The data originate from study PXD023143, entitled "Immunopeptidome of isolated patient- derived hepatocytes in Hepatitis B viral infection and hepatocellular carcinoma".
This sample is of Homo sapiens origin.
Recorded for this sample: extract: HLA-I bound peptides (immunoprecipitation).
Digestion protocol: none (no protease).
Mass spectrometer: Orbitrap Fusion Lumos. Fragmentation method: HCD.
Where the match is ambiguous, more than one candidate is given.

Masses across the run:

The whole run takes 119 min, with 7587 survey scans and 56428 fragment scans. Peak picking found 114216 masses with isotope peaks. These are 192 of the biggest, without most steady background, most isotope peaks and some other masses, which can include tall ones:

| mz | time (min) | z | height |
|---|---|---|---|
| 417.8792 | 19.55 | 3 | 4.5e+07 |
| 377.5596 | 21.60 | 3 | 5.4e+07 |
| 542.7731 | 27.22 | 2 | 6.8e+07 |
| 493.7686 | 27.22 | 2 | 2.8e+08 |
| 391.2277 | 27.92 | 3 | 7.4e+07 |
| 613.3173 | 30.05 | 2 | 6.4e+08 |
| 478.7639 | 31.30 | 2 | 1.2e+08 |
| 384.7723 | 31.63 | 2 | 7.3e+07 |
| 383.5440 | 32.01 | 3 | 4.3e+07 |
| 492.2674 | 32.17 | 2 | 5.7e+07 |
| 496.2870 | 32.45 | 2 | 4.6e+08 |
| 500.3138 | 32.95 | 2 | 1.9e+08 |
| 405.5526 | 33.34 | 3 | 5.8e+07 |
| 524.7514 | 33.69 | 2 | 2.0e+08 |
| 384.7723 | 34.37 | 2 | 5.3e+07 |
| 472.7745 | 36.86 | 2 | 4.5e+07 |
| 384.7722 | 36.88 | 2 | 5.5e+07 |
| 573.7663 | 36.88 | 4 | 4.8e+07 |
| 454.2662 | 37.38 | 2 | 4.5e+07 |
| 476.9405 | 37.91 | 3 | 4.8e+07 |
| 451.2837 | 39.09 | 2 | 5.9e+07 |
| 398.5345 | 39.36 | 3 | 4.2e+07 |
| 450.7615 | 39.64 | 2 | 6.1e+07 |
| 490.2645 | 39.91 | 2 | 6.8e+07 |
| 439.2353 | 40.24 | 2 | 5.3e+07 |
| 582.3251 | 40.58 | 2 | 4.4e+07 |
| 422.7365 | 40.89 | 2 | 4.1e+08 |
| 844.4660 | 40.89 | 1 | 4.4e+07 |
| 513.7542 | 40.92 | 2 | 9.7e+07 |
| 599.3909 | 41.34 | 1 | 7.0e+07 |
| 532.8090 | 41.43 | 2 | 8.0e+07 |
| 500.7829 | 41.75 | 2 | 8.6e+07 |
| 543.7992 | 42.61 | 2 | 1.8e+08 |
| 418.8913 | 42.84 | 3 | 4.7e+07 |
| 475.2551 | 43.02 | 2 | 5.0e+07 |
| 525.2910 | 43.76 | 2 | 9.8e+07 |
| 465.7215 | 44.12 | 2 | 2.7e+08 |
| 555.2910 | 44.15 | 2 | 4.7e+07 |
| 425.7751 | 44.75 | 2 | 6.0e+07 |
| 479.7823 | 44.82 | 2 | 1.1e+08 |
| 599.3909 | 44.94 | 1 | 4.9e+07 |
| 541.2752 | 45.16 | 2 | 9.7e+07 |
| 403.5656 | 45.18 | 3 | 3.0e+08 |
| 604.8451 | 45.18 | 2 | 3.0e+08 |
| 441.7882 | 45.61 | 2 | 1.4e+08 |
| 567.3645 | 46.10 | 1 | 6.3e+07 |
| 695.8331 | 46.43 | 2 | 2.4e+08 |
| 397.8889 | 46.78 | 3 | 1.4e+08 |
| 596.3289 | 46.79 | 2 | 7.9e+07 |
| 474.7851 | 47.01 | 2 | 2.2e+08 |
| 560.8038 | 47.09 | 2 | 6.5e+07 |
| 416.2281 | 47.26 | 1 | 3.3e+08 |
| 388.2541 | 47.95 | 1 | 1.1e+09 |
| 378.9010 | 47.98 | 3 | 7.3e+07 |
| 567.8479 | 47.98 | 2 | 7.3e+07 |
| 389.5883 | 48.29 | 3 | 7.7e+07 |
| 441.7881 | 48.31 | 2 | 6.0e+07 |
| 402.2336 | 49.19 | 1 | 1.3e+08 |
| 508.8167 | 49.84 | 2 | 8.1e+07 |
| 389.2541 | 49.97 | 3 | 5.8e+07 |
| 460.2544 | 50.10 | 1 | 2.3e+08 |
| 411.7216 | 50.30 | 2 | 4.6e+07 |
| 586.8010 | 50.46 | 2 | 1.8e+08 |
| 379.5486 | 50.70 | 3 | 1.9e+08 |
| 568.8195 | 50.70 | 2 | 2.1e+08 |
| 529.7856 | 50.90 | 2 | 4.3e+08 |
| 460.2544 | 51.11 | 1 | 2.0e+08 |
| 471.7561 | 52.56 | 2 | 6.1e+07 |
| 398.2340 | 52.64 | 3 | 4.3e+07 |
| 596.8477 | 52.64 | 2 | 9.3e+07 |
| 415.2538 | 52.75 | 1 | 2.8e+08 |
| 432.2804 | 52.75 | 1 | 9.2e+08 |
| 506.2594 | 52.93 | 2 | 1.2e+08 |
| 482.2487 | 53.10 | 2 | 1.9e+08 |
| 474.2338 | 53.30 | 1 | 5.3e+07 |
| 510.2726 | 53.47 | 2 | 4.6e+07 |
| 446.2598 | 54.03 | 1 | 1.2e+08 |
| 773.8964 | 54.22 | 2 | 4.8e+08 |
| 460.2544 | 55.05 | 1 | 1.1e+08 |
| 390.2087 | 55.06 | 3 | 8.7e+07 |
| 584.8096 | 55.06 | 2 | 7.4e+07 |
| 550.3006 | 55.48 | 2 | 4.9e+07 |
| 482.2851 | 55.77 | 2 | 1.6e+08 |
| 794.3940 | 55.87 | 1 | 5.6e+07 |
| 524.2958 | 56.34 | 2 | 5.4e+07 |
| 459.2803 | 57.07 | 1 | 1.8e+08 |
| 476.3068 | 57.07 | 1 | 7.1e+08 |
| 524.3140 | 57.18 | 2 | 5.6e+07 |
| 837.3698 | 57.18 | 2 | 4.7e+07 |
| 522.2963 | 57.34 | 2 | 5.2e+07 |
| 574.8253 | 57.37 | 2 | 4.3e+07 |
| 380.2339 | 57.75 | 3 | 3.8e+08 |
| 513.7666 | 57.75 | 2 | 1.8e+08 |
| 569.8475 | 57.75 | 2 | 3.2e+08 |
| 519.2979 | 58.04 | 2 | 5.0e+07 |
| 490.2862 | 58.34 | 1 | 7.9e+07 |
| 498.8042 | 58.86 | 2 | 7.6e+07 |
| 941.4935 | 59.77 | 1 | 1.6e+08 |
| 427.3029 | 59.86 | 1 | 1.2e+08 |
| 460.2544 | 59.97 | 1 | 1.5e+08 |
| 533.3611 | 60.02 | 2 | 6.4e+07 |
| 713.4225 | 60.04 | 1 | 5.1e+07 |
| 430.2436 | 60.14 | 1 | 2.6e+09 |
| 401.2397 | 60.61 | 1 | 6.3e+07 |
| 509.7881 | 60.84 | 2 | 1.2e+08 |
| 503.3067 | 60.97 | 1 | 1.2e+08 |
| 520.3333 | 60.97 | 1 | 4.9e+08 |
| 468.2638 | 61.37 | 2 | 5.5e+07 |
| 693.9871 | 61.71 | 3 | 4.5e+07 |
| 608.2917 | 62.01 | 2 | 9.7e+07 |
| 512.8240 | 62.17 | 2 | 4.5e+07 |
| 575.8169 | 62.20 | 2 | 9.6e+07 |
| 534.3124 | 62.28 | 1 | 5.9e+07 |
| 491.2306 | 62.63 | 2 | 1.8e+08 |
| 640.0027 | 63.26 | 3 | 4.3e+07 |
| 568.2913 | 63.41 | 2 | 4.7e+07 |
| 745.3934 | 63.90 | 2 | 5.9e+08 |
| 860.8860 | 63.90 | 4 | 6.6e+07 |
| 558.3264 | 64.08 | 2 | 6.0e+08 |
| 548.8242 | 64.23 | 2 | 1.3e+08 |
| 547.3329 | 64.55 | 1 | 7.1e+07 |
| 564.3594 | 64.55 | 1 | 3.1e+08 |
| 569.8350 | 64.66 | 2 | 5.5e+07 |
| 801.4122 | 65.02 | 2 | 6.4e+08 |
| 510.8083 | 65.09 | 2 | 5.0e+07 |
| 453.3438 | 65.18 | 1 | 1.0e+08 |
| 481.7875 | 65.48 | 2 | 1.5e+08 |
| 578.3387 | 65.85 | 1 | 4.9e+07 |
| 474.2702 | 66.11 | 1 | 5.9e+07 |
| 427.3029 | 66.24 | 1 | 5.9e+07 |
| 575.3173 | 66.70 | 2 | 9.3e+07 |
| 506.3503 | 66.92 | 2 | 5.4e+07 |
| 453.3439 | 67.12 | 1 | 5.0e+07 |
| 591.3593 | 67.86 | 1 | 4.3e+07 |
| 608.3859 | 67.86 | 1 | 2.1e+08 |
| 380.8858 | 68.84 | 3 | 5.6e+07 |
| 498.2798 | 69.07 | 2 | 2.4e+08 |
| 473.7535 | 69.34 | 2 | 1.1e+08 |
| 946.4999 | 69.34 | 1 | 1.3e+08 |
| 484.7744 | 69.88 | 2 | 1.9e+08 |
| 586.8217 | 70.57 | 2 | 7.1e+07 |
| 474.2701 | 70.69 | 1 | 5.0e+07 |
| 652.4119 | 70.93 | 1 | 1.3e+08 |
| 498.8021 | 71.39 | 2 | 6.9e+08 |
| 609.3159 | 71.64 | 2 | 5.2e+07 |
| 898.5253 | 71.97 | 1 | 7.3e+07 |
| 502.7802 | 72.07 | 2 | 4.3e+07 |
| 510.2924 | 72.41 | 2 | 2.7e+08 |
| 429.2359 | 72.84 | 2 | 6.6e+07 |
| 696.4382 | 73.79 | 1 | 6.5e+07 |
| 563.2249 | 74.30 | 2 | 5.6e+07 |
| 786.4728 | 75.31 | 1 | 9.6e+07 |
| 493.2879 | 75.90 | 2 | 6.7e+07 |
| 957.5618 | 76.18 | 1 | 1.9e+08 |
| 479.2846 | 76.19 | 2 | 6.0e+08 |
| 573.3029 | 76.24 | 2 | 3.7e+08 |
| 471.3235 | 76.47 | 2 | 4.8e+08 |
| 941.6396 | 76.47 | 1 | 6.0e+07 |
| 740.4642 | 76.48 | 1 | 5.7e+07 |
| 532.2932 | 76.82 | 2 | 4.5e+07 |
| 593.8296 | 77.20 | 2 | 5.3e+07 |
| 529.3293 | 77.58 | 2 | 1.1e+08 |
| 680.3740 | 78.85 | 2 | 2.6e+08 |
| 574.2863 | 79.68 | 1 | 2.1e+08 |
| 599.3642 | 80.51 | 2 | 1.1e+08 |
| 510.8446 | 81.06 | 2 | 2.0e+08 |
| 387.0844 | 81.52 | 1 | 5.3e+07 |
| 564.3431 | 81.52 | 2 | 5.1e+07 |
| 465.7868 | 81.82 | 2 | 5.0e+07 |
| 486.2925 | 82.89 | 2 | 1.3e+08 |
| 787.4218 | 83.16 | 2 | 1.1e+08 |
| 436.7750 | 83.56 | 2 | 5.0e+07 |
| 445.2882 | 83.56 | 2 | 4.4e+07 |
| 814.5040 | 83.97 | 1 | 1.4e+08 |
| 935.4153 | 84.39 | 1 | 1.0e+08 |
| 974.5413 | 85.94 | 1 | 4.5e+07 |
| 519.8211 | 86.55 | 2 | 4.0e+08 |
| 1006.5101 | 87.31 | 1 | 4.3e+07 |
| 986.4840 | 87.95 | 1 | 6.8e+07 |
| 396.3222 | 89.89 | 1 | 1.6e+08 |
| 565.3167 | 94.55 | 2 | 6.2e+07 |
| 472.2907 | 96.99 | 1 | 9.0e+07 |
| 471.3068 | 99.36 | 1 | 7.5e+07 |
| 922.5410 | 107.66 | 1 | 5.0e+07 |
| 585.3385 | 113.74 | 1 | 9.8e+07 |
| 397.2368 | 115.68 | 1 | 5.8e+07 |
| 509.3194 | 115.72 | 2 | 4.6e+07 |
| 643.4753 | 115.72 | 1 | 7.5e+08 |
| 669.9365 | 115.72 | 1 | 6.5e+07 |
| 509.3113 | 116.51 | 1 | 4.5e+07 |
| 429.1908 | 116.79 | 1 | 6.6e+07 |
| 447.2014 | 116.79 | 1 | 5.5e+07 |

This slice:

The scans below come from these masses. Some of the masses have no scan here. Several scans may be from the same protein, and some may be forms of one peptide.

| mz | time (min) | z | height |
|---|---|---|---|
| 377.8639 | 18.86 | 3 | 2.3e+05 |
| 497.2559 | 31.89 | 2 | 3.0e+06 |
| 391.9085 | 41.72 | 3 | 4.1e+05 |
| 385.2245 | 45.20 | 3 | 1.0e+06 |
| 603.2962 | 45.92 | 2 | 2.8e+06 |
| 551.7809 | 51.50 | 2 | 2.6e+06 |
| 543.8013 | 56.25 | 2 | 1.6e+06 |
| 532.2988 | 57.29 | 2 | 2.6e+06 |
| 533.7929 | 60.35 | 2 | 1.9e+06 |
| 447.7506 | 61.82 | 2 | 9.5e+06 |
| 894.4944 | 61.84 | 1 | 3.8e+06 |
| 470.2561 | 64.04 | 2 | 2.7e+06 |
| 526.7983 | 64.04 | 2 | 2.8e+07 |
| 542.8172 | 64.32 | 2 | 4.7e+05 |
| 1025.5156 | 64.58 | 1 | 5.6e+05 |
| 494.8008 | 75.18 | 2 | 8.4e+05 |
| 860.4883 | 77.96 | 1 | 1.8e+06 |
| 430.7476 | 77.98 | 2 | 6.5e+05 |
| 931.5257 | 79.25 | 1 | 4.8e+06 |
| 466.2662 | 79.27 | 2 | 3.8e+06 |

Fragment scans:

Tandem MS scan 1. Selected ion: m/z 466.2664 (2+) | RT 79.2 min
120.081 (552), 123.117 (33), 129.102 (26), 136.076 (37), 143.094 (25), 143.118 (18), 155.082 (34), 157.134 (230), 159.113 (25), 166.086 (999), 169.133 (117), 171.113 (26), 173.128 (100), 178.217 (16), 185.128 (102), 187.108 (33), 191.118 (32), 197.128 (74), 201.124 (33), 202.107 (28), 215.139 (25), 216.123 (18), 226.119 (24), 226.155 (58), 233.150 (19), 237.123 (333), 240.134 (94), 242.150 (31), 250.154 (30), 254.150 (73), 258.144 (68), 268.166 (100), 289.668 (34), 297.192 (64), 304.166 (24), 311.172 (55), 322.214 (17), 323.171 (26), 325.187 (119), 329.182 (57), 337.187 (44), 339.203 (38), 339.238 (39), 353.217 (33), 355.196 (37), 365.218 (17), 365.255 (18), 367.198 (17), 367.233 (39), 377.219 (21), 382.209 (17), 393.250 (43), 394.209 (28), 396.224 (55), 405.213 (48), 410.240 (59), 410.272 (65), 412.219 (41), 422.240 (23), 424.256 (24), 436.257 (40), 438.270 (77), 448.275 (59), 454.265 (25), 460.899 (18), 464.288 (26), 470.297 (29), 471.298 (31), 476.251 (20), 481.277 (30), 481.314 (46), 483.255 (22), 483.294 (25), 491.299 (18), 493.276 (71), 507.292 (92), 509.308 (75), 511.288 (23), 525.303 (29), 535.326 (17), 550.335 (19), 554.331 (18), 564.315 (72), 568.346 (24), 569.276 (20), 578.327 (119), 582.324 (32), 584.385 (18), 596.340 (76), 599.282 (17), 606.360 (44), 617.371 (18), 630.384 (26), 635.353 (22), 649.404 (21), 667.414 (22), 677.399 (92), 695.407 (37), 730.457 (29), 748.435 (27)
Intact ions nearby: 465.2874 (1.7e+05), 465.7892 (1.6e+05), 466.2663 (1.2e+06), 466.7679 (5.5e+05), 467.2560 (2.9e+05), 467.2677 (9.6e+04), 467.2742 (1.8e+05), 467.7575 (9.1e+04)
Match: ALGPVASVAF
Match probability: 99%
Other possibilities: none found
From: Lysosomal acid lipase/cholesteryl ester hydrolase (LIPA, P38571)
What each peak is:
y1 166.086
y2 237.123
b2 185.128
b3 242.150
b4 339.203
b5 438.270
b6 509.308
b7 596.340
b8 695.407
y4-H2O 405.213
y5-H2O 476.251
b6-H2O 491.299
b7-H2O 578.327
b8-H2O 677.399
b9-H2O 748.435
a2 157.134
a6 481.314
a7 568.346
a8 667.414
internal-LG-CO 143.118
internal-GP 155.082
internal-SV-CO 159.113
internal-PV-CO 169.133
internal-LG 171.113
internal-SV 187.108
internal-PV 197.128
internal-VAS-H2O 240.134
internal-GPV 254.150
internal-VAS 258.144
internal-LGP 268.166
internal-GPVA 325.187
internal-ASVA 329.182
internal-PVAS 355.196
internal-LGPV 367.233
internal-PVASV 454.265
internal-PVASVA 525.303
immonium F 120.081

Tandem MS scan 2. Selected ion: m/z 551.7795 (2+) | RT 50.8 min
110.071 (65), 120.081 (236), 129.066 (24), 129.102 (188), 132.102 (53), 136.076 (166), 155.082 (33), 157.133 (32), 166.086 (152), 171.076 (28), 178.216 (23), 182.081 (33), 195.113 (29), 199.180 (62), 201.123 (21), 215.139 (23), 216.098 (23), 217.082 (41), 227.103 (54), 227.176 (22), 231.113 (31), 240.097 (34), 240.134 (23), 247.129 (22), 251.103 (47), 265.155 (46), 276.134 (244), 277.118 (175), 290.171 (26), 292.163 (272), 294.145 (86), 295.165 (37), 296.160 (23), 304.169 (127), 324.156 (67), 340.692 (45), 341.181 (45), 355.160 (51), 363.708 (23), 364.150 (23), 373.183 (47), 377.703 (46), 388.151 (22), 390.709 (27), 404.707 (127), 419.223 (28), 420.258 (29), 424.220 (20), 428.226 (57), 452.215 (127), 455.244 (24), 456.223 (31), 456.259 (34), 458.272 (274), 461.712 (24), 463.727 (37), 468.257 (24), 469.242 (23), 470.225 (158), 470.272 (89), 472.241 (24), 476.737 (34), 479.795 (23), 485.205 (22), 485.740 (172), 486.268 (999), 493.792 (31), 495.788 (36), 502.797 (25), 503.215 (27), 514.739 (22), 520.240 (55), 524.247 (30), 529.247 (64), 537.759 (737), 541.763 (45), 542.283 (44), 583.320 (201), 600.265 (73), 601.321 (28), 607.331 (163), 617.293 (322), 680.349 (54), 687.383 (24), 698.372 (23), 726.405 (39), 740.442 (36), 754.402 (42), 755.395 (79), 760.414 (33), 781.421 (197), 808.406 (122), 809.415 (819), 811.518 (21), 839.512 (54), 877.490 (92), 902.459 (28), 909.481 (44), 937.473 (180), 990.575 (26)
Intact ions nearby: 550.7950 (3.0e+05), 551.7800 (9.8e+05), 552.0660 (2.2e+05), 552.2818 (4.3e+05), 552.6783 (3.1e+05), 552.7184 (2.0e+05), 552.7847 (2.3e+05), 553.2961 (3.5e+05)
Match: RESLPPEQF
Match probability: 99%
Other possibilities: none found
From: Peroxisomal biogenesis factor 19 (PEX19, P40855)
What each peak is:
y1 166.086
y2 294.145
y4 520.240
y5 617.293
b3 373.183
b4 486.268
b5 583.320
b5++ 292.163
b6++ 340.692
b7 809.415
b8 937.473
b8++ 469.242
y2-H2O 276.134
y2-NH3 277.118
y4-NH3 503.215
y5-NH3 600.265
b4-H2O 468.257
a4 458.272
a7 781.421
a8 909.481
internal-PP 195.113
internal-SL 201.123
internal-ES 217.082
internal-PE 227.103
internal-PPE 324.156
internal-PEQ 355.160
internal-PPEQ 452.215
immonium F 120.081

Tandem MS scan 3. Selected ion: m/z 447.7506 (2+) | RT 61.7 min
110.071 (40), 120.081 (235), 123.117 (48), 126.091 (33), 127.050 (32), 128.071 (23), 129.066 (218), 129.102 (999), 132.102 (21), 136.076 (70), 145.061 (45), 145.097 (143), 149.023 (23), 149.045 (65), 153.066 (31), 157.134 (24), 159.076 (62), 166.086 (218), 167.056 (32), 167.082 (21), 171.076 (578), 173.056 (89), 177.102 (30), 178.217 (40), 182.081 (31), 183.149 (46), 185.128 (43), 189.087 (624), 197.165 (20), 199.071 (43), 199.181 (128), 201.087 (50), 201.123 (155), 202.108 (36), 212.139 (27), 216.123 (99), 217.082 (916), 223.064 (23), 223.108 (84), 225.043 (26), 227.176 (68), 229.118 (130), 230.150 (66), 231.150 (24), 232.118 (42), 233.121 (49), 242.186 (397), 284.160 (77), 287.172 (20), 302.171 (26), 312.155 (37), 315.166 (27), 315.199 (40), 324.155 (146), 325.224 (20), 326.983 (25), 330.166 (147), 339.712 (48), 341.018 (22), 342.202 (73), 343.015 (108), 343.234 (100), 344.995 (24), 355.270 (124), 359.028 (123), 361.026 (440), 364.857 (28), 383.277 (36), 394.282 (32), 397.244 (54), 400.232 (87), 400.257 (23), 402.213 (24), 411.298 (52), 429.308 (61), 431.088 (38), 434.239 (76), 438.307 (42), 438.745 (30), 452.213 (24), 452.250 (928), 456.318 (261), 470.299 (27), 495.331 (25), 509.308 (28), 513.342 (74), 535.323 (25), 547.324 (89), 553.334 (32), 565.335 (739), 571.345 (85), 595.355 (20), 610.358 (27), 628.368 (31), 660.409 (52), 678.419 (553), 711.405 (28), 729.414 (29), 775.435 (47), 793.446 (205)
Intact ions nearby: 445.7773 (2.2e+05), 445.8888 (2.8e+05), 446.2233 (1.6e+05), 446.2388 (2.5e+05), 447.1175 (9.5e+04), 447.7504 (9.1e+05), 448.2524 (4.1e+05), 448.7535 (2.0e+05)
Match: TDLLKTGF
Match probability: 99%
Other possibilities: none found
From: Sec1 family domain-containing protein 2 (SCFD2, Q8WU76)
What each peak is:
y1 166.086
y2 223.108
y3 324.155
y4 452.250
y5 565.335
y6 678.419
y6++ 339.712
y7 793.446
b2 217.082
b3 330.166
b5 571.345
b7 729.414
y4-H2O 434.239
y5-H2O 547.324
y6-H2O 660.409
y7-H2O 775.435
b2-H2O 199.071
b3-H2O 312.155
b5-H2O 553.334
b7-H2O 711.405
a2 189.087
a3 302.171
p-H2O++ 438.745
internal-TG 159.076
internal-LL-CO 199.181
internal-DL-CO 201.123
internal-KT-H2O 212.139
internal-LL 227.176
internal-DL 229.118
internal-KT 230.150
internal-LK 242.186
internal-KTG 287.172
internal-LKT-H2O 325.224
internal-DLL 342.202
internal-LKT 343.234
internal-LLK 355.270
internal-LKTG 400.257
internal-LLKT 456.318
internal-DLLK 470.299
immonium F 120.081

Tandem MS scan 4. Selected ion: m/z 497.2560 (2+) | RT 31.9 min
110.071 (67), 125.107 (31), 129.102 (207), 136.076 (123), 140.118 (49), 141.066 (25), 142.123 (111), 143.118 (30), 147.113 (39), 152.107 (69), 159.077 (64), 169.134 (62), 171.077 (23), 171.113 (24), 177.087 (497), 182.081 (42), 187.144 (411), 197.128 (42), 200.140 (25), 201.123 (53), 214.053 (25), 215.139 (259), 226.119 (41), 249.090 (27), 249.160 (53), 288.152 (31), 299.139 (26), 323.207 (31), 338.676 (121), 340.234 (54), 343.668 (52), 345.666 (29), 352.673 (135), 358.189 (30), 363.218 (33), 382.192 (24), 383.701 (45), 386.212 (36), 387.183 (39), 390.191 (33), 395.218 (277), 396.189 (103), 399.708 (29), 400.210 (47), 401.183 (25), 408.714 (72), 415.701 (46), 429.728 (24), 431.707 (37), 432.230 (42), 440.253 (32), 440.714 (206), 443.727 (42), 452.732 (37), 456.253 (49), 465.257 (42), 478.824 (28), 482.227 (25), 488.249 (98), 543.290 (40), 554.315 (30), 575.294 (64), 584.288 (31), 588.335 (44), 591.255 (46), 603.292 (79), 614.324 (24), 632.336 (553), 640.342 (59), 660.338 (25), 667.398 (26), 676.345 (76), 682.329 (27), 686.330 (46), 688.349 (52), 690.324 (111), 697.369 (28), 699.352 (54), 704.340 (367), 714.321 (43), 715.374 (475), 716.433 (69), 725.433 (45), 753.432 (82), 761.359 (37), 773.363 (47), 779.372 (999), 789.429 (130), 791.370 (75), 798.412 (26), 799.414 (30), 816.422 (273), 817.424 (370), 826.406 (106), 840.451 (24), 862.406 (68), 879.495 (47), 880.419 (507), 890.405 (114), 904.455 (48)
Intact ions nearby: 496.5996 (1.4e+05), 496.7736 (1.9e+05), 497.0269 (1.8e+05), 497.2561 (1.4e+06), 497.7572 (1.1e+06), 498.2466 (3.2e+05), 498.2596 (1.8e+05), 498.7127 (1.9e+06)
Match: LTM[Oxidation]GREISA
Match probability: 99%
Other possibilities: none found
From: Fibrinogen-like protein 1 (FGL1, Q08830)
What each peak is:
y2 177.087
y6 632.336
y7 779.372
y7++ 390.191
y8 880.419
y8++ 440.714
b2 215.139
b5 575.294
b5++ 288.152
b6 704.340
b6++ 352.673
b7 817.424
b8 904.455
b8++ 452.732
y2-H2O 159.077
y6-H2O 614.324
y7-CH4SO 715.374
y7-H2O 761.359
y7-CH4SO++ 358.189
y8-CH4SO 816.422
y8-H2O 862.406
y8-CH4SO++ 408.714
y8-H2O++ 431.707
b2-H2O 197.128
b4-H2O 401.183
b6-CH4SO 640.342
b6-H2O 686.330
b6-H2O++ 343.668
b7-H2O 799.414
b7-H2O++ 400.210
b8-H2O++ 443.727
a2 187.144
a6 676.345
a7 789.429
p-CH4SO++ 465.257
p-H2O++ 488.249
internal-IS 201.123
internal-TM[Oxidation] 249.090

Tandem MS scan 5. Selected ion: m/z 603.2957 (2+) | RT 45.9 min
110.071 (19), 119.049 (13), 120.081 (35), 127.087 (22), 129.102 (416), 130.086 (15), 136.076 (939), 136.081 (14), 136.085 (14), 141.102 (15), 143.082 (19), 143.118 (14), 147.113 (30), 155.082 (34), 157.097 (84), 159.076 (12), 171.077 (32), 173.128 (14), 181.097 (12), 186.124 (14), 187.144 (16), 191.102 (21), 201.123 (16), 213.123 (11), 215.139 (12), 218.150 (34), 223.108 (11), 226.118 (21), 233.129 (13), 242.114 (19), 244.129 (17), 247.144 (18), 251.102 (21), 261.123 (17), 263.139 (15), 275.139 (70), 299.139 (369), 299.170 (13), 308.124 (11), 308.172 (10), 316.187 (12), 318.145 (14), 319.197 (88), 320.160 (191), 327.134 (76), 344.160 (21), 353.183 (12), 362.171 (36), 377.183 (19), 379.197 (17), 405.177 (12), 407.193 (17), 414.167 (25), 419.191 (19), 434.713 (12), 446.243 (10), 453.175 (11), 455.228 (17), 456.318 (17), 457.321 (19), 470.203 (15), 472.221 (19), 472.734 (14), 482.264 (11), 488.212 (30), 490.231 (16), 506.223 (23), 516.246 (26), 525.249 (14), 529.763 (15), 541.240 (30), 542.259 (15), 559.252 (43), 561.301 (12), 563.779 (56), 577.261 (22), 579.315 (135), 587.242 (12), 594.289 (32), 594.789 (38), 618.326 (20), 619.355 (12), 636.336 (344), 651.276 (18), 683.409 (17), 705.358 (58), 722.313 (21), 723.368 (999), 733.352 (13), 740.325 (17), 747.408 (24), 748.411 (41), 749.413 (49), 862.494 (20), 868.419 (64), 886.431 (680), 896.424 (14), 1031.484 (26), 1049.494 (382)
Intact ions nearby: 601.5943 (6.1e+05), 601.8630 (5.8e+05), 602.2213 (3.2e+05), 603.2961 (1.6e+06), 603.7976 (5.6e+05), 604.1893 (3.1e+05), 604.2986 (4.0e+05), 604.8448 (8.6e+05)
Match: GVYYSGPYTAK
Match probability: 99%
Other possibilities: none found
From: Fibrinogen-like protein 1 (FGL1, Q08830)
What each peak is:
y1 147.113
y2 218.150
y3 319.197
y4 482.264
y5 579.315
y6 636.336
y7 723.368
y8 886.431
y9 1049.494
y9++ 525.249
b2 157.097
b3 320.160
y1-NH3 130.086
y2-NH3 201.123
y5-H2O 561.301
y6-H2O 618.326
y7-H2O 705.358
y7-H2O++ 353.183
y8-H2O 868.419
y8-H2O++ 434.713
y9-H2O 1031.484
y9-H2O++ 516.246
a2 129.102
p-H2O++ 594.289
internal-GP-CO 127.087
internal-GP 155.082
internal-YS-CO 223.108
internal-PY-CO 233.129
internal-SGP 242.114
internal-YS 251.102
internal-PY 261.123
internal-VY 263.139
internal-YY-CO 299.139
internal-YSG 308.124
internal-GPY 318.145
internal-YY 327.134
internal-PYT-H2O 344.160
internal-PYT 362.171
internal-YSGP 405.177
internal-YYS 414.167
internal-GPYT 419.191
immonium Y 136.076
p-H2O++ isotope 594.789

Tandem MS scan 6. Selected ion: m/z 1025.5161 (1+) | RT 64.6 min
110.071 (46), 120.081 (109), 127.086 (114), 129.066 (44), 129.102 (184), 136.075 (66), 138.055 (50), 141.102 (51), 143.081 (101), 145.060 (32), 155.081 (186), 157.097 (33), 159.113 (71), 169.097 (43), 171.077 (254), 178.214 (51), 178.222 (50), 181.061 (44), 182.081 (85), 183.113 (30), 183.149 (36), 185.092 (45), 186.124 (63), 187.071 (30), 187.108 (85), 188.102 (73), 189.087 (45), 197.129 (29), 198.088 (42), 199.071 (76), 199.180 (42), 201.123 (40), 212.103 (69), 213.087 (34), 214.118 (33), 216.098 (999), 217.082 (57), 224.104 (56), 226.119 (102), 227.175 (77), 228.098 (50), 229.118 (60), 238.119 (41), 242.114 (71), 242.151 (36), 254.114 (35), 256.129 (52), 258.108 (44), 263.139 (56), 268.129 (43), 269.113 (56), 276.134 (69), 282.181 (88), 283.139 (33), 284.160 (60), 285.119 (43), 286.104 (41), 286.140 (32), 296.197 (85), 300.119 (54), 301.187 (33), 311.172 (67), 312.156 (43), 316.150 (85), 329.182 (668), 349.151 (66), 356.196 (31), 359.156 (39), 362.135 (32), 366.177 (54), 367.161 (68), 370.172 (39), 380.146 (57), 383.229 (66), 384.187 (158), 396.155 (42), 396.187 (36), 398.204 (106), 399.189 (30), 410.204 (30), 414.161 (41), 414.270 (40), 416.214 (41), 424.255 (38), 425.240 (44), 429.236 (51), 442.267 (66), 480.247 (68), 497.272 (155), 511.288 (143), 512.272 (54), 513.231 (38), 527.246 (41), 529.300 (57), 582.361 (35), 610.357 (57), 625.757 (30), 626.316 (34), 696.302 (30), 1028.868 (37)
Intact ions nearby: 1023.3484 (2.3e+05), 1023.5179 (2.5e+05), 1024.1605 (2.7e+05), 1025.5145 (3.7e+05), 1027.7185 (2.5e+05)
Match: SQILSVESY
Match probability: 95%
Other possibilities: none found
From: Phosphoinositide 3-kinase regulatory subunit 4 (PIK3R4, Q99570)
What each peak is:
y1 182.081
y2 269.113
b2 216.098
b3 329.182
b4 442.267
b5 529.300
y3-H2O 380.146
b4-H2O 424.255
b4-NH3 425.240
b5-H2O 511.288
b5-NH3 512.272
b6-H2O 610.357
a2 188.102
a3 301.187
a4 414.270
internal-SVE 316.150
internal-LSVE 429.236
immonium Y 136.075

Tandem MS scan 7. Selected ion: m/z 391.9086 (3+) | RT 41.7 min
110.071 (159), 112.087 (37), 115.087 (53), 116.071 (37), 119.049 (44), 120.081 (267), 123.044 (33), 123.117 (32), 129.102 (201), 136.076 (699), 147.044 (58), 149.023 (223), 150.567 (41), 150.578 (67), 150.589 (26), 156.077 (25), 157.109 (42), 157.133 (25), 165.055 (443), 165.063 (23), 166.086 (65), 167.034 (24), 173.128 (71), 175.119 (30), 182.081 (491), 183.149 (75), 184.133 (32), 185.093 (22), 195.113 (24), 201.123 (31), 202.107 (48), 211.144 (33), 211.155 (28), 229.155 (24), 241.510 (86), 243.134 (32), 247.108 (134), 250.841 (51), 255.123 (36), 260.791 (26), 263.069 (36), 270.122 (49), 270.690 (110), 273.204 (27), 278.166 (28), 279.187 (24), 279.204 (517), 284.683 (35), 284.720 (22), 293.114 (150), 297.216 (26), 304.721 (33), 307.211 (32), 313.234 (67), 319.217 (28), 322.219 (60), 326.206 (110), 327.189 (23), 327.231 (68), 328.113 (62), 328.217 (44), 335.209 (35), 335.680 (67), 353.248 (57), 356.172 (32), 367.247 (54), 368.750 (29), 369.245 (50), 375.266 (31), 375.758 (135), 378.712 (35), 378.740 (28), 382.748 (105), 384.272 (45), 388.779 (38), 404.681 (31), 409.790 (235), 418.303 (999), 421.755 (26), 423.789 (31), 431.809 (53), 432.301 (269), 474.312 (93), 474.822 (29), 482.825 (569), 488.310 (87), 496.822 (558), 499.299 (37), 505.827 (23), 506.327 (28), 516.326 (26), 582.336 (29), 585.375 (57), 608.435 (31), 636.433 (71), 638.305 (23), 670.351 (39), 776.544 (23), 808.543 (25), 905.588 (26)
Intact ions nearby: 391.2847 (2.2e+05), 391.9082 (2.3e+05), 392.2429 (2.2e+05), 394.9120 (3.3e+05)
Match: RVKRLPLEY
Match probability: 99%
Other possibilities: none found
From: Complement component C8 beta chain (C8B, P07358)
What each peak is:
y1 182.081
b3 384.272
b4++ 270.690
b5++ 327.231
b6++ 375.758
b7++ 432.301
b8++ 496.822
y2-H2O 293.114
b2-NH3++ 120.081
b3-NH3 367.247
b5-NH3 636.433
b7-NH3++ 423.789
b8-NH3++ 488.310
immonium R-NH3 112.087
immonium Y 136.076

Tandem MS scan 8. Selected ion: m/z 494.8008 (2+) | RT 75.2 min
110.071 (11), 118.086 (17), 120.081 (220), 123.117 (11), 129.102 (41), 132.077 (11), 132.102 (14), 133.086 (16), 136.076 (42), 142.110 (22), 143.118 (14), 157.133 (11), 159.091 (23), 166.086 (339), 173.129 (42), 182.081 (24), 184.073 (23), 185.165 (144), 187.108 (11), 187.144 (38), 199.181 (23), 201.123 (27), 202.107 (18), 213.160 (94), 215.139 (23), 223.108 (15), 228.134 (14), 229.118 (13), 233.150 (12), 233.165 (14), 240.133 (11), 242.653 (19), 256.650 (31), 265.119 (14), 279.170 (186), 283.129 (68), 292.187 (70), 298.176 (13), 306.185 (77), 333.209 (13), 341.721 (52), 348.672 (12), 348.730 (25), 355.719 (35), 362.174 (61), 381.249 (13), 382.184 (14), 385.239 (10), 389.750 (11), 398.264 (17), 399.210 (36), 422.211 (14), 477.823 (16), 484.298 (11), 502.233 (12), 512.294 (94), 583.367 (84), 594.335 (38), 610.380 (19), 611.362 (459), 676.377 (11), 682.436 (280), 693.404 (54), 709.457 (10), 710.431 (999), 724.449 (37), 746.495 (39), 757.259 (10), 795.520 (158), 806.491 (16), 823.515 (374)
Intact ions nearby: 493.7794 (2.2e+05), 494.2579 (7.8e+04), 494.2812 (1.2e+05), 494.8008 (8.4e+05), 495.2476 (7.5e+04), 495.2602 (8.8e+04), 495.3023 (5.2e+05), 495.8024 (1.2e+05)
Match: NQRLVVLF
Match probability: 99%
Other possibilities: none found
From: Mediator of RNA polymerase II transcription subunit 12 (MED12, Q93074)
What each peak is:
y1 166.086
y2 279.170
y6 746.495
b3 399.210
b4 512.294
b4++ 256.650
b5 611.362
b5++ 306.185
b6 710.431
b6++ 355.719
b7 823.515
b3-NH3 382.184
b5-NH3 594.335
b6-NH3 693.404
b7-NH3 806.491
a4 484.298
a5 583.367
a6 682.436
a7 795.520
internal-LV-CO 185.165
internal-LV 213.160
immonium F 120.081

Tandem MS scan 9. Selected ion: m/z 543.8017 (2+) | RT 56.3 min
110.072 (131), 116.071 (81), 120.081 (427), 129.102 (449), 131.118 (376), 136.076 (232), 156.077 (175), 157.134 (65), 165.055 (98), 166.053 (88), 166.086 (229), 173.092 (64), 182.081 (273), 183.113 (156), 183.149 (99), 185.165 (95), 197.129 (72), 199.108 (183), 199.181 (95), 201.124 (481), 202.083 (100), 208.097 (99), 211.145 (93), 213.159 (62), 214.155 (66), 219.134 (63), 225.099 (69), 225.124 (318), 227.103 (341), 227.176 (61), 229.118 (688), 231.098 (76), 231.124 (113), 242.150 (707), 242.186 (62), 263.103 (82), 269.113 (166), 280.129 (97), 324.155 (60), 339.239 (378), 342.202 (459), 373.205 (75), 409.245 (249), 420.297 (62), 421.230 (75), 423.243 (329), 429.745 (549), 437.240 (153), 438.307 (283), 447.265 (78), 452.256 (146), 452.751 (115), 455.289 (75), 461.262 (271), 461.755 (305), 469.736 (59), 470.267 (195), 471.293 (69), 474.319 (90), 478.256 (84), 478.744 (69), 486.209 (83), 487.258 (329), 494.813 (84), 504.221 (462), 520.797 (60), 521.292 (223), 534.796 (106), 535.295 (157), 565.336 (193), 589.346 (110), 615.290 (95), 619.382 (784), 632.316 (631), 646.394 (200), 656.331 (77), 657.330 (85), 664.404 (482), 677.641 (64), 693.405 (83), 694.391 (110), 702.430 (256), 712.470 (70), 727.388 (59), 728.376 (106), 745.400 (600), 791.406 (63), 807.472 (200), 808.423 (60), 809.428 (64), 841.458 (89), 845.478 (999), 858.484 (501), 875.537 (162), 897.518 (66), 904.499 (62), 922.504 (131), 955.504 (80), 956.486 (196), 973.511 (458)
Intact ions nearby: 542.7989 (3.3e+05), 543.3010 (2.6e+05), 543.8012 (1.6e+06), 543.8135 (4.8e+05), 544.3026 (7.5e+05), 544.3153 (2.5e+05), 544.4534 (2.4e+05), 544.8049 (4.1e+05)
Match: LDLLKHSNF
Match probability: 99%
Other possibilities: none found
From: Laminin subunit beta-2 (LAMB2, P55268)
What each peak is:
y1 166.086
y2 280.129
y4 504.221
y5 632.316
y6 745.400
y6++ 373.205
y7 858.484
y7++ 429.745
y8 973.511
y8++ 487.258
b2 229.118
b3 342.202
b4 455.289
b7 807.472
b8++ 461.262
y2-NH3 263.103
y4-H2O 486.209
y5-NH3 615.290
y6-H2O 727.388
y6-NH3 728.376
y7-NH3 841.458
y7-NH3++ 421.230
y8-H2O 955.504
y8-NH3 956.486
y8-H2O++ 478.256
y8-NH3++ 478.744
b6-H2O 702.430
b8-H2O++ 452.256
b8-NH3++ 452.751
a2 201.124
p-H2O++ 534.796
internal-LL-CO 199.181
internal-SN 202.083
internal-HS 225.099
internal-LL 227.176
internal-LK 242.186
immonium H 110.072
immonium F 120.081

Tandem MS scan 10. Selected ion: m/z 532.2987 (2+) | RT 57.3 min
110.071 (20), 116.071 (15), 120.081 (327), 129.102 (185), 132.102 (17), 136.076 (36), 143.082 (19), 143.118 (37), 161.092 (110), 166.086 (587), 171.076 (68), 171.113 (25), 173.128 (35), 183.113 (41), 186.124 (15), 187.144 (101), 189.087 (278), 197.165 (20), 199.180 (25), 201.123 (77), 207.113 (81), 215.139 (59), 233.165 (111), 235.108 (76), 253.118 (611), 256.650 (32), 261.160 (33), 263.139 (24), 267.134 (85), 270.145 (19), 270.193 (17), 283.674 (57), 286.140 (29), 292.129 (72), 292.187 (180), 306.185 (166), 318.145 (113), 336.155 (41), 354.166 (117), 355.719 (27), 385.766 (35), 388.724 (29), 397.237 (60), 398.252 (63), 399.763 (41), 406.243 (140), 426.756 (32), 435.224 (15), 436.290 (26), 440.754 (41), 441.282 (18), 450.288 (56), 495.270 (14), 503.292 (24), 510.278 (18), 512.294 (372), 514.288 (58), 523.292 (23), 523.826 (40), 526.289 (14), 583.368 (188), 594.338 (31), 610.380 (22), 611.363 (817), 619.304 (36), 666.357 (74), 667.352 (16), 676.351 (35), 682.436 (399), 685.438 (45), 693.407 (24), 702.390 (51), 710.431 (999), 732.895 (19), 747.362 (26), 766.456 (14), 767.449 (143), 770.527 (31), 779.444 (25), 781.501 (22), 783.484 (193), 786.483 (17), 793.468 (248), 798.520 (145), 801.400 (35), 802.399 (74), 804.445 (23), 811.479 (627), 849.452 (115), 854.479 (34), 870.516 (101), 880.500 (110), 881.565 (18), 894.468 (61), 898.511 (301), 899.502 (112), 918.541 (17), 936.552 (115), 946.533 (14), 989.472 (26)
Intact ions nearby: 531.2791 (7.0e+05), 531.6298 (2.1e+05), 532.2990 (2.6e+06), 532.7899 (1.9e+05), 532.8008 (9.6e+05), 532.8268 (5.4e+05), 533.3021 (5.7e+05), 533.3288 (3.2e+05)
Match: RIQNVVTSF
Match probability: 99%
Other possibilities: none found
From: Laminin subunit beta-2 (LAMB2, P55268)
What each peak is:
y1 166.086
y2 253.118
y3 354.166
b2 270.193
b3 398.252
b4 512.294
b4++ 256.650
b5 611.363
b5++ 306.185
b6 710.431
b6++ 355.719
b7 811.479
b7++ 406.243
b8 898.511
y2-H2O 235.108
y3-H2O 336.155
y4-H2O 435.224
b4-NH3 495.270
b5-NH3 594.338
b6-NH3 693.407
b7-H2O 793.468
b7-H2O++ 397.237
b8-H2O 880.500
b8-H2O++ 440.754
a5 583.368
a6 682.436
a7 783.484
a8 870.516
p-H2O++ 523.292
internal-TS-CO 161.092
internal-TS-H2O 171.076
internal-VT-CO 173.128
internal-VT-H2O 183.113
internal-TS 189.087
internal-VT 201.123
immonium F 120.081

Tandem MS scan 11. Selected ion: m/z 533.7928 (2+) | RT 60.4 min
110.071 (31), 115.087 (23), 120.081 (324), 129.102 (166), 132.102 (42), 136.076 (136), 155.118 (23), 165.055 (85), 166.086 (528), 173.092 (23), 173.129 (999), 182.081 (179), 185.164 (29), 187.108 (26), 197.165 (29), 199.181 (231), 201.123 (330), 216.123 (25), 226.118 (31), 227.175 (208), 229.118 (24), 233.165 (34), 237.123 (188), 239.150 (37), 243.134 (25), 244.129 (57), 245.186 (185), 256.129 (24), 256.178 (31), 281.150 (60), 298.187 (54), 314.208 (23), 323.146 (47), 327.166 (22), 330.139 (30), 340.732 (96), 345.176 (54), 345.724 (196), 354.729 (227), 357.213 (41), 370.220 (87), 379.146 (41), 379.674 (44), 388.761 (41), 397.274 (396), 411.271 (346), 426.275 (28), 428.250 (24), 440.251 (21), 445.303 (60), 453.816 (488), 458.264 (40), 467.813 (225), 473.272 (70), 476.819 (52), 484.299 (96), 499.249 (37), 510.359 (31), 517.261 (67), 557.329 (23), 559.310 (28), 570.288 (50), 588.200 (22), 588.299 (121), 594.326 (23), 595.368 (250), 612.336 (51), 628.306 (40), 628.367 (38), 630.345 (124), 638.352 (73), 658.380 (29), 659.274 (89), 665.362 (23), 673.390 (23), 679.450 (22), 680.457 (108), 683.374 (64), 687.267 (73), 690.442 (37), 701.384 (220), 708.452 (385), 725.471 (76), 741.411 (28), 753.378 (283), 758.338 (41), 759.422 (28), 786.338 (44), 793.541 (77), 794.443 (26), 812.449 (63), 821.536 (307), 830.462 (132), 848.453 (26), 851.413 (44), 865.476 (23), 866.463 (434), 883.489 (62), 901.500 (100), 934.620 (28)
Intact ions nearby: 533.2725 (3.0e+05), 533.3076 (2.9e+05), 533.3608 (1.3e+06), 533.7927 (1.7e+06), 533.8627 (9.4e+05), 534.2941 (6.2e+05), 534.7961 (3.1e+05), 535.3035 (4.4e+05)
Match: SLIDKTTAAF
Match probability: 99%
Other possibilities: none found
From: U1 small nuclear ribonucleoprotein C (SNRPC, P09234)
What each peak is:
y1 166.086
y2 237.123
y6 638.352
y7 753.378
y8 866.463
b2 201.123
b3 314.208
b5 557.329
b6 658.380
b7 759.422
b8 830.462
b9 901.500
y8-H2O 848.453
b7-H2O 741.411
b8-H2O 812.449
b9-H2O 883.489
a2 173.129
internal-TAA-H2O 226.118
internal-TAA 244.129
internal-DKT-H2O 327.166
internal-DKT 345.176
internal-IDK 357.213
internal-IDKT 458.264
immonium F 120.081
Probable second peptide in the scan: VRNPKILLL, 2+, precursor 533.36. Ions: y1 132.102, y2 245.186, b2 256.178, b3 370.220, b5 595.368, b6 708.452, b7 821.536, b8 934.620

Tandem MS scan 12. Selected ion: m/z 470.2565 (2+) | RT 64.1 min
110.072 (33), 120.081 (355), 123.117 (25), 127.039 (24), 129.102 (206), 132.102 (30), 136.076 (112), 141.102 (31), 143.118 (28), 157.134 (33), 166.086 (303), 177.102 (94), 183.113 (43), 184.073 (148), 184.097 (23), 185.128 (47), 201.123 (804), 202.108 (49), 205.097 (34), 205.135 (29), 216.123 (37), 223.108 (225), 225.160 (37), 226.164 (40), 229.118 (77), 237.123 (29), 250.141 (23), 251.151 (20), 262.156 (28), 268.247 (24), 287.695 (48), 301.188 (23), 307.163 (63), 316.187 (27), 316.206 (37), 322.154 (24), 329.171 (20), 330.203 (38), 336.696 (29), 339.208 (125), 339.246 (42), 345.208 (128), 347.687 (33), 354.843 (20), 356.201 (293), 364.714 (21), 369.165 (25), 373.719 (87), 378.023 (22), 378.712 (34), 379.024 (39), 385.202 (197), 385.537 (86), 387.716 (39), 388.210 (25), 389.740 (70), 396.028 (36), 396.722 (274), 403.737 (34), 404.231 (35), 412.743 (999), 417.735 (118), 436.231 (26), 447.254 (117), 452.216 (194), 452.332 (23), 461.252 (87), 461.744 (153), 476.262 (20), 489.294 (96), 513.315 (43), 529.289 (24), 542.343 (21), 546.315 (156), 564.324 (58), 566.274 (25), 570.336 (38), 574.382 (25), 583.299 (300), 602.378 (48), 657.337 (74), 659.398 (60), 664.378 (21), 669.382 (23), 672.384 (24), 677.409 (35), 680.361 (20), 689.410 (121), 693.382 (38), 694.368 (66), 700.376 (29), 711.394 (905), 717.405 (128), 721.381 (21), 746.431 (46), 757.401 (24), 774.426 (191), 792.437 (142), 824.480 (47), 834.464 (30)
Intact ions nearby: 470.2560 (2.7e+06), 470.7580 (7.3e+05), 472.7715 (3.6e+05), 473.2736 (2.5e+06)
Match: DLKRGFGF
Match probability: 99%
Other possibilities: none found
From: Serine/arginine-rich splicing factor 5 (SRSF5, Q13243)
What each peak is:
y1 166.086
y2 223.108
y5 583.299
y6 711.394
y6++ 356.201
y7 824.480
y7++ 412.743
b2 229.118
b4 513.315
b5 570.336
b6 717.405
b7 774.426
b7++ 387.716
y2-H2O 205.097
y5-NH3 566.274
y6-NH3 694.368
y6-NH3++ 347.687
y7-NH3++ 404.231
b6-NH3 700.376
b7-NH3 757.401
b7-H2O++ 378.712
a2 201.123
a5 542.343
a6 689.410
a7 746.431
p-H2O++ 461.252
p-NH3++ 461.744
internal-KRGF 489.294
immonium F 120.081

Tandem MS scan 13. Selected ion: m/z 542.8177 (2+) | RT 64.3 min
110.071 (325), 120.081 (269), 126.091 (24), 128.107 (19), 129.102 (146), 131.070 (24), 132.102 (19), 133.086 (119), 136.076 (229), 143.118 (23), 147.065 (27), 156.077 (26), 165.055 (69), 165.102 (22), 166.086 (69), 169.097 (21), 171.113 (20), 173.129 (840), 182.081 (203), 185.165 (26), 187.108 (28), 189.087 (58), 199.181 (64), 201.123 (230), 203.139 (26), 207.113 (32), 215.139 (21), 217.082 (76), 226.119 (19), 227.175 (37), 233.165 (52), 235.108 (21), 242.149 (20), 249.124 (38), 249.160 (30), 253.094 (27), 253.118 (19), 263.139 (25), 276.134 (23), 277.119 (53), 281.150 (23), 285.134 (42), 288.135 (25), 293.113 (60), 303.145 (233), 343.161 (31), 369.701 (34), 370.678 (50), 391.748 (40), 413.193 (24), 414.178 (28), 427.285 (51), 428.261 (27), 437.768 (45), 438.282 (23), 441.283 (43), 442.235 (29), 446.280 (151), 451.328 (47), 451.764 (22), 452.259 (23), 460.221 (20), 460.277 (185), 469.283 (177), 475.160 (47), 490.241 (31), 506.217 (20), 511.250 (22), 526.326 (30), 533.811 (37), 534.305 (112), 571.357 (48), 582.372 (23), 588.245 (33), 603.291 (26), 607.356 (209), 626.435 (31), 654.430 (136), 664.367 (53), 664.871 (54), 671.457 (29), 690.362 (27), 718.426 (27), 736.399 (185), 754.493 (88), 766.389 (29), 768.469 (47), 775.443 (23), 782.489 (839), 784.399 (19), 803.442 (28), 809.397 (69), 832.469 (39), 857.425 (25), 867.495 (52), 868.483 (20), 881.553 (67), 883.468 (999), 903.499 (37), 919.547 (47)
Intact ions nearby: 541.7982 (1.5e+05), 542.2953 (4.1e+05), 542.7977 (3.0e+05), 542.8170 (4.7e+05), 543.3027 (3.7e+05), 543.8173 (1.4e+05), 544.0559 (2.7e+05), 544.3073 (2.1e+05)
Match: SLARILQHF
Match probability: 95%
Other possibilities: none found
From: Glutamine amidotransferase-like class 1 domain-containing protein 1 (GATD1, Q8NB37)
What each peak is:
y1 166.086
y2 303.145
b2 201.123
b4 428.261
b6 654.430
b7 782.489
b7++ 391.748
b8 919.547
b8++ 460.277
y2-H2O 285.134
y3-H2O 413.193
y3-NH3 414.178
b8-NH3++ 451.764
a2 173.129
a6 626.435
a7 754.493
p-H2O++ 533.811
p-NH3++ 534.305
internal-IL-CO 199.181
internal-IL 227.175
internal-LQ 242.149
immonium H 110.071
immonium F 120.081

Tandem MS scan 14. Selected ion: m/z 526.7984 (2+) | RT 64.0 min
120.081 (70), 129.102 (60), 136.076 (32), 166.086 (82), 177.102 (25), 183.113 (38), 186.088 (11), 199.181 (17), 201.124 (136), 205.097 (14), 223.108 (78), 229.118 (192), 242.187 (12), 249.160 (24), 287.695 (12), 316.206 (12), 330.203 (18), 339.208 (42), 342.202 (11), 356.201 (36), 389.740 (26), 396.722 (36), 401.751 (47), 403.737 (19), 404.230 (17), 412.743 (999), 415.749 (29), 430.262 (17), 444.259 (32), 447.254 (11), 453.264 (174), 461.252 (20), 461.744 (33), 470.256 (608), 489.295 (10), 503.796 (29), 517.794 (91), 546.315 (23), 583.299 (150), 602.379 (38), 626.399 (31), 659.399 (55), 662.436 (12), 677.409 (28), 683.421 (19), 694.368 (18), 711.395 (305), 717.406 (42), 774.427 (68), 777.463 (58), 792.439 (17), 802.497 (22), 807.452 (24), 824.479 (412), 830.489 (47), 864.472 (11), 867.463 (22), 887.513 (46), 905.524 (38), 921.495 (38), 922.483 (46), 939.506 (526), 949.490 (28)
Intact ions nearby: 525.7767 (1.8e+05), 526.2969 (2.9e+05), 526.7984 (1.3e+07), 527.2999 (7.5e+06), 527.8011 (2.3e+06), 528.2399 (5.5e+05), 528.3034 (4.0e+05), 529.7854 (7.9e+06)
Compared with scan 12, this peptide measures about 113.08 Da heavier. Shared peaks include that scan's y1, y2, y5, y6, y6++, y7 and y7++. Shifted by that mass: that scan's b2 to 342.202 (b3 here), b4 to 626.399 (b5 here), b5 to 683.421 (b6 here), b6 to 830.489 (b7 here), b7 to 887.513 (b8 here).
Match: IDLKRGFGF
Match probability: 99%
Other possibilities: none found
From: Serine/arginine-rich splicing factor 5 (SRSF5, Q13243)
What each peak is:
y1 166.086
y2 223.108
y5 583.299
y6 711.395
y6++ 356.201
y7 824.479
y7++ 412.743
y8 939.506
y8++ 470.256
b2 229.118
b3 342.202
b5 626.399
b6 683.421
b7 830.489
b7++ 415.749
b8 887.513
b8++ 444.259
y2-H2O 205.097
y6-NH3 694.368
y7-NH3 807.452
y7-NH3++ 404.230
y8-H2O 921.495
y8-NH3 922.483
y8-H2O++ 461.252
y8-NH3++ 461.744
a2 201.124
a7 802.497
p-H2O++ 517.794
internal-LK 242.187
internal-KRGF 489.295
immonium F 120.081

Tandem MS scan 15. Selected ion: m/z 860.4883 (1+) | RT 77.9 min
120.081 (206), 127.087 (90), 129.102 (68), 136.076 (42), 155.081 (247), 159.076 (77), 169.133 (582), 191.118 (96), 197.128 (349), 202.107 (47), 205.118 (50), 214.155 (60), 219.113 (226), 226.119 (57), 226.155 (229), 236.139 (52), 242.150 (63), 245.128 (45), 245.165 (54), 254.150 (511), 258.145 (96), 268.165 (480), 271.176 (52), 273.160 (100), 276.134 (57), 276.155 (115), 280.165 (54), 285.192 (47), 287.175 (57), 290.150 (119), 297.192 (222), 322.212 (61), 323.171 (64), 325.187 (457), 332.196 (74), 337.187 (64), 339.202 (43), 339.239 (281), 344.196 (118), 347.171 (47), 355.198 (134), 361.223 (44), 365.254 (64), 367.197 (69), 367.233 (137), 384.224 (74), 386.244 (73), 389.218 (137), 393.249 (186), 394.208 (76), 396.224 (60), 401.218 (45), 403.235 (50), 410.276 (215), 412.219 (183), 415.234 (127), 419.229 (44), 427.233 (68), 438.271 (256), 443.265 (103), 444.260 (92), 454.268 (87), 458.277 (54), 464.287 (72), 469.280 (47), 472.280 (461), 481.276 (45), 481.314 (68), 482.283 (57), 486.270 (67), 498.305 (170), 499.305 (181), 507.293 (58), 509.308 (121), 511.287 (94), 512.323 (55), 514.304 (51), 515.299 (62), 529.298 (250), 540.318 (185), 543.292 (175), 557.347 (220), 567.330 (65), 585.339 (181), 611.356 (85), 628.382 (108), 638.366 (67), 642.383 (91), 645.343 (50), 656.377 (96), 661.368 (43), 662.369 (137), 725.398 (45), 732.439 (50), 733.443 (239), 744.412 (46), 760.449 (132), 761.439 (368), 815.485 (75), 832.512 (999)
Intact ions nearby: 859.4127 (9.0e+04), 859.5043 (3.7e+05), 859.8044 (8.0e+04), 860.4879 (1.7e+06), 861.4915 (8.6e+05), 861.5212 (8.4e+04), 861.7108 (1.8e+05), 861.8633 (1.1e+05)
Match: FALGPVASV
Match probability: 99%
Other possibilities: none found
From: Lysosomal acid lipase/cholesteryl ester hydrolase (LIPA, P38571)
What each peak is:
y2 205.118
y3 276.155
y5 472.280
y6 529.298
y7 642.383
b2 219.113
b3 332.196
b4 389.218
b5 486.270
b6 585.339
b7 656.377
y3-H2O 258.145
y5-H2O 454.268
y6-H2O 511.287
b6-H2O 567.330
b7-H2O 638.366
b8-H2O 725.398
a2 191.118
a4 361.223
a5 458.277
a6 557.347
a7 628.382
immonium F 120.081

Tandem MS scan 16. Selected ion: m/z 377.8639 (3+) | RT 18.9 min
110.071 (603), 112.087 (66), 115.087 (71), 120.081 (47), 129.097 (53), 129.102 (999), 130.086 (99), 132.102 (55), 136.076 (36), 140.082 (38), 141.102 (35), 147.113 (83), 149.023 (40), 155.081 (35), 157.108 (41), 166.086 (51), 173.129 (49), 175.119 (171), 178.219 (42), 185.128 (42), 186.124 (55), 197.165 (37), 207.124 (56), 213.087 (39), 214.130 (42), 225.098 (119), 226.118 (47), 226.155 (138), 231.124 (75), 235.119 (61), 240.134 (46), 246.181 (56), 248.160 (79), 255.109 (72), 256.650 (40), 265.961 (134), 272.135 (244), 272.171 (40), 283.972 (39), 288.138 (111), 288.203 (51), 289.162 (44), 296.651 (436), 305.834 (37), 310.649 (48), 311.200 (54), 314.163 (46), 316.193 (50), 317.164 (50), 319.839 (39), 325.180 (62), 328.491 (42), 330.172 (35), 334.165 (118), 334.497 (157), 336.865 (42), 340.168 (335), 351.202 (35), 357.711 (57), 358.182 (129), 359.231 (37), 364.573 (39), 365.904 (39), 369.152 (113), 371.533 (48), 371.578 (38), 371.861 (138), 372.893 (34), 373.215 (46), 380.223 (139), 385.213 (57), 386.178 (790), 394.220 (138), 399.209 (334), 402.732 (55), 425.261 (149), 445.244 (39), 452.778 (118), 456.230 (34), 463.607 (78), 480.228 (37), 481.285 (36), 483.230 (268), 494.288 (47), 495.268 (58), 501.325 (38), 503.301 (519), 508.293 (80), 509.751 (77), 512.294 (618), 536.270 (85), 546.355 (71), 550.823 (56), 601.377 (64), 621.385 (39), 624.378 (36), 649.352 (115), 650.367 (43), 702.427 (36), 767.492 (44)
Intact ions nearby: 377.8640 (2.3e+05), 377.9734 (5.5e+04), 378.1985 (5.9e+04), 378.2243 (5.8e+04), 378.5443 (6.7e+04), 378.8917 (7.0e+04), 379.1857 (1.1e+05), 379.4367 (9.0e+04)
Match: RDNPHSHRI
Match probability: 99%
Other possibilities: none found
From: Laminin subunit beta-2 (LAMB2, P55268)
What each peak is:
y1 132.102
y2 288.203
y3 425.261
y4 512.294
y4++ 256.650
y5 649.352
y5++ 325.180
b2 272.135
b3 386.178
b4 483.230
b5++ 310.649
y4-H2O 494.288
y4-NH3 495.268
b2-NH3 255.109
b3-NH3 369.152
a3 358.182
p-H2O+++ 371.861
immonium H 110.071
immonium R-NH3 112.087

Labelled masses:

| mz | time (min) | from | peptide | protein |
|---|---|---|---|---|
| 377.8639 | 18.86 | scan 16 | RDNPHSHRI | LAMB2 |
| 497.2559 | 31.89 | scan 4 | LTM[Oxidation]GREISA | FGL1 |
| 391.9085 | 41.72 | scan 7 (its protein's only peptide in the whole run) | RVKRLPLEY | C8B (rests on one peptide) |
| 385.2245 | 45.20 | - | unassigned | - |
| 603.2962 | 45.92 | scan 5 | GVYYSGPYTAK | FGL1 |
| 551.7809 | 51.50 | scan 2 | RESLPPEQF | PEX19 |
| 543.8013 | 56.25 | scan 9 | LDLLKHSNF | LAMB2 |
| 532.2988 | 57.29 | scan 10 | RIQNVVTSF | LAMB2 |
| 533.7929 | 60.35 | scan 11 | SLIDKTTAAF | SNRPC |
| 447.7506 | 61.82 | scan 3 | TDLLKTGF | SCFD2 |
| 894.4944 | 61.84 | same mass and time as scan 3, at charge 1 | TDLLKTGF | SCFD2 |
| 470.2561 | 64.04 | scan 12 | DLKRGFGF | SRSF5 |
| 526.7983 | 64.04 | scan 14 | IDLKRGFGF | SRSF5 |
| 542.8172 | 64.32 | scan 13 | SLARILQHF | GATD1 |
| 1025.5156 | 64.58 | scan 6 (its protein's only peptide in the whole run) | SQILSVESY | PIK3R4 (rests on one peptide) |
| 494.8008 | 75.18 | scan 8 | NQRLVVLF | MED12 |
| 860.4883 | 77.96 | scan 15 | FALGPVASV | LIPA |
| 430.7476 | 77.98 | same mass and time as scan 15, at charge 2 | FALGPVASV | LIPA |
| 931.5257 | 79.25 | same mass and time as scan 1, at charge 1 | ALGPVASVAF | LIPA |
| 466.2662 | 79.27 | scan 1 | ALGPVASVAF | LIPA |

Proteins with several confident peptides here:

- Scans 1 and 15: 2 peptides of Lysosomal acid lipase/cholesteryl ester hydrolase (LIPA, P38571). These scans cover residues 198-208 of its 399 residues.
- Scans 4 and 5: 2 peptides of Fibrinogen-like protein 1 (FGL1, Q08830). These scans cover residues 14-22 and 268-278 of its 312 residues.
- Scans 9, 10 and 16: 3 peptides of Laminin subunit beta-2 (LAMB2, P55268). These scans cover residues 100-115 and 1318-1326 of its 1798 residues.
- Scans 12 and 14: 2 peptides of Serine/arginine-rich splicing factor 5 (SRSF5, Q13243). These scans cover residues 33-41 of its 272 residues.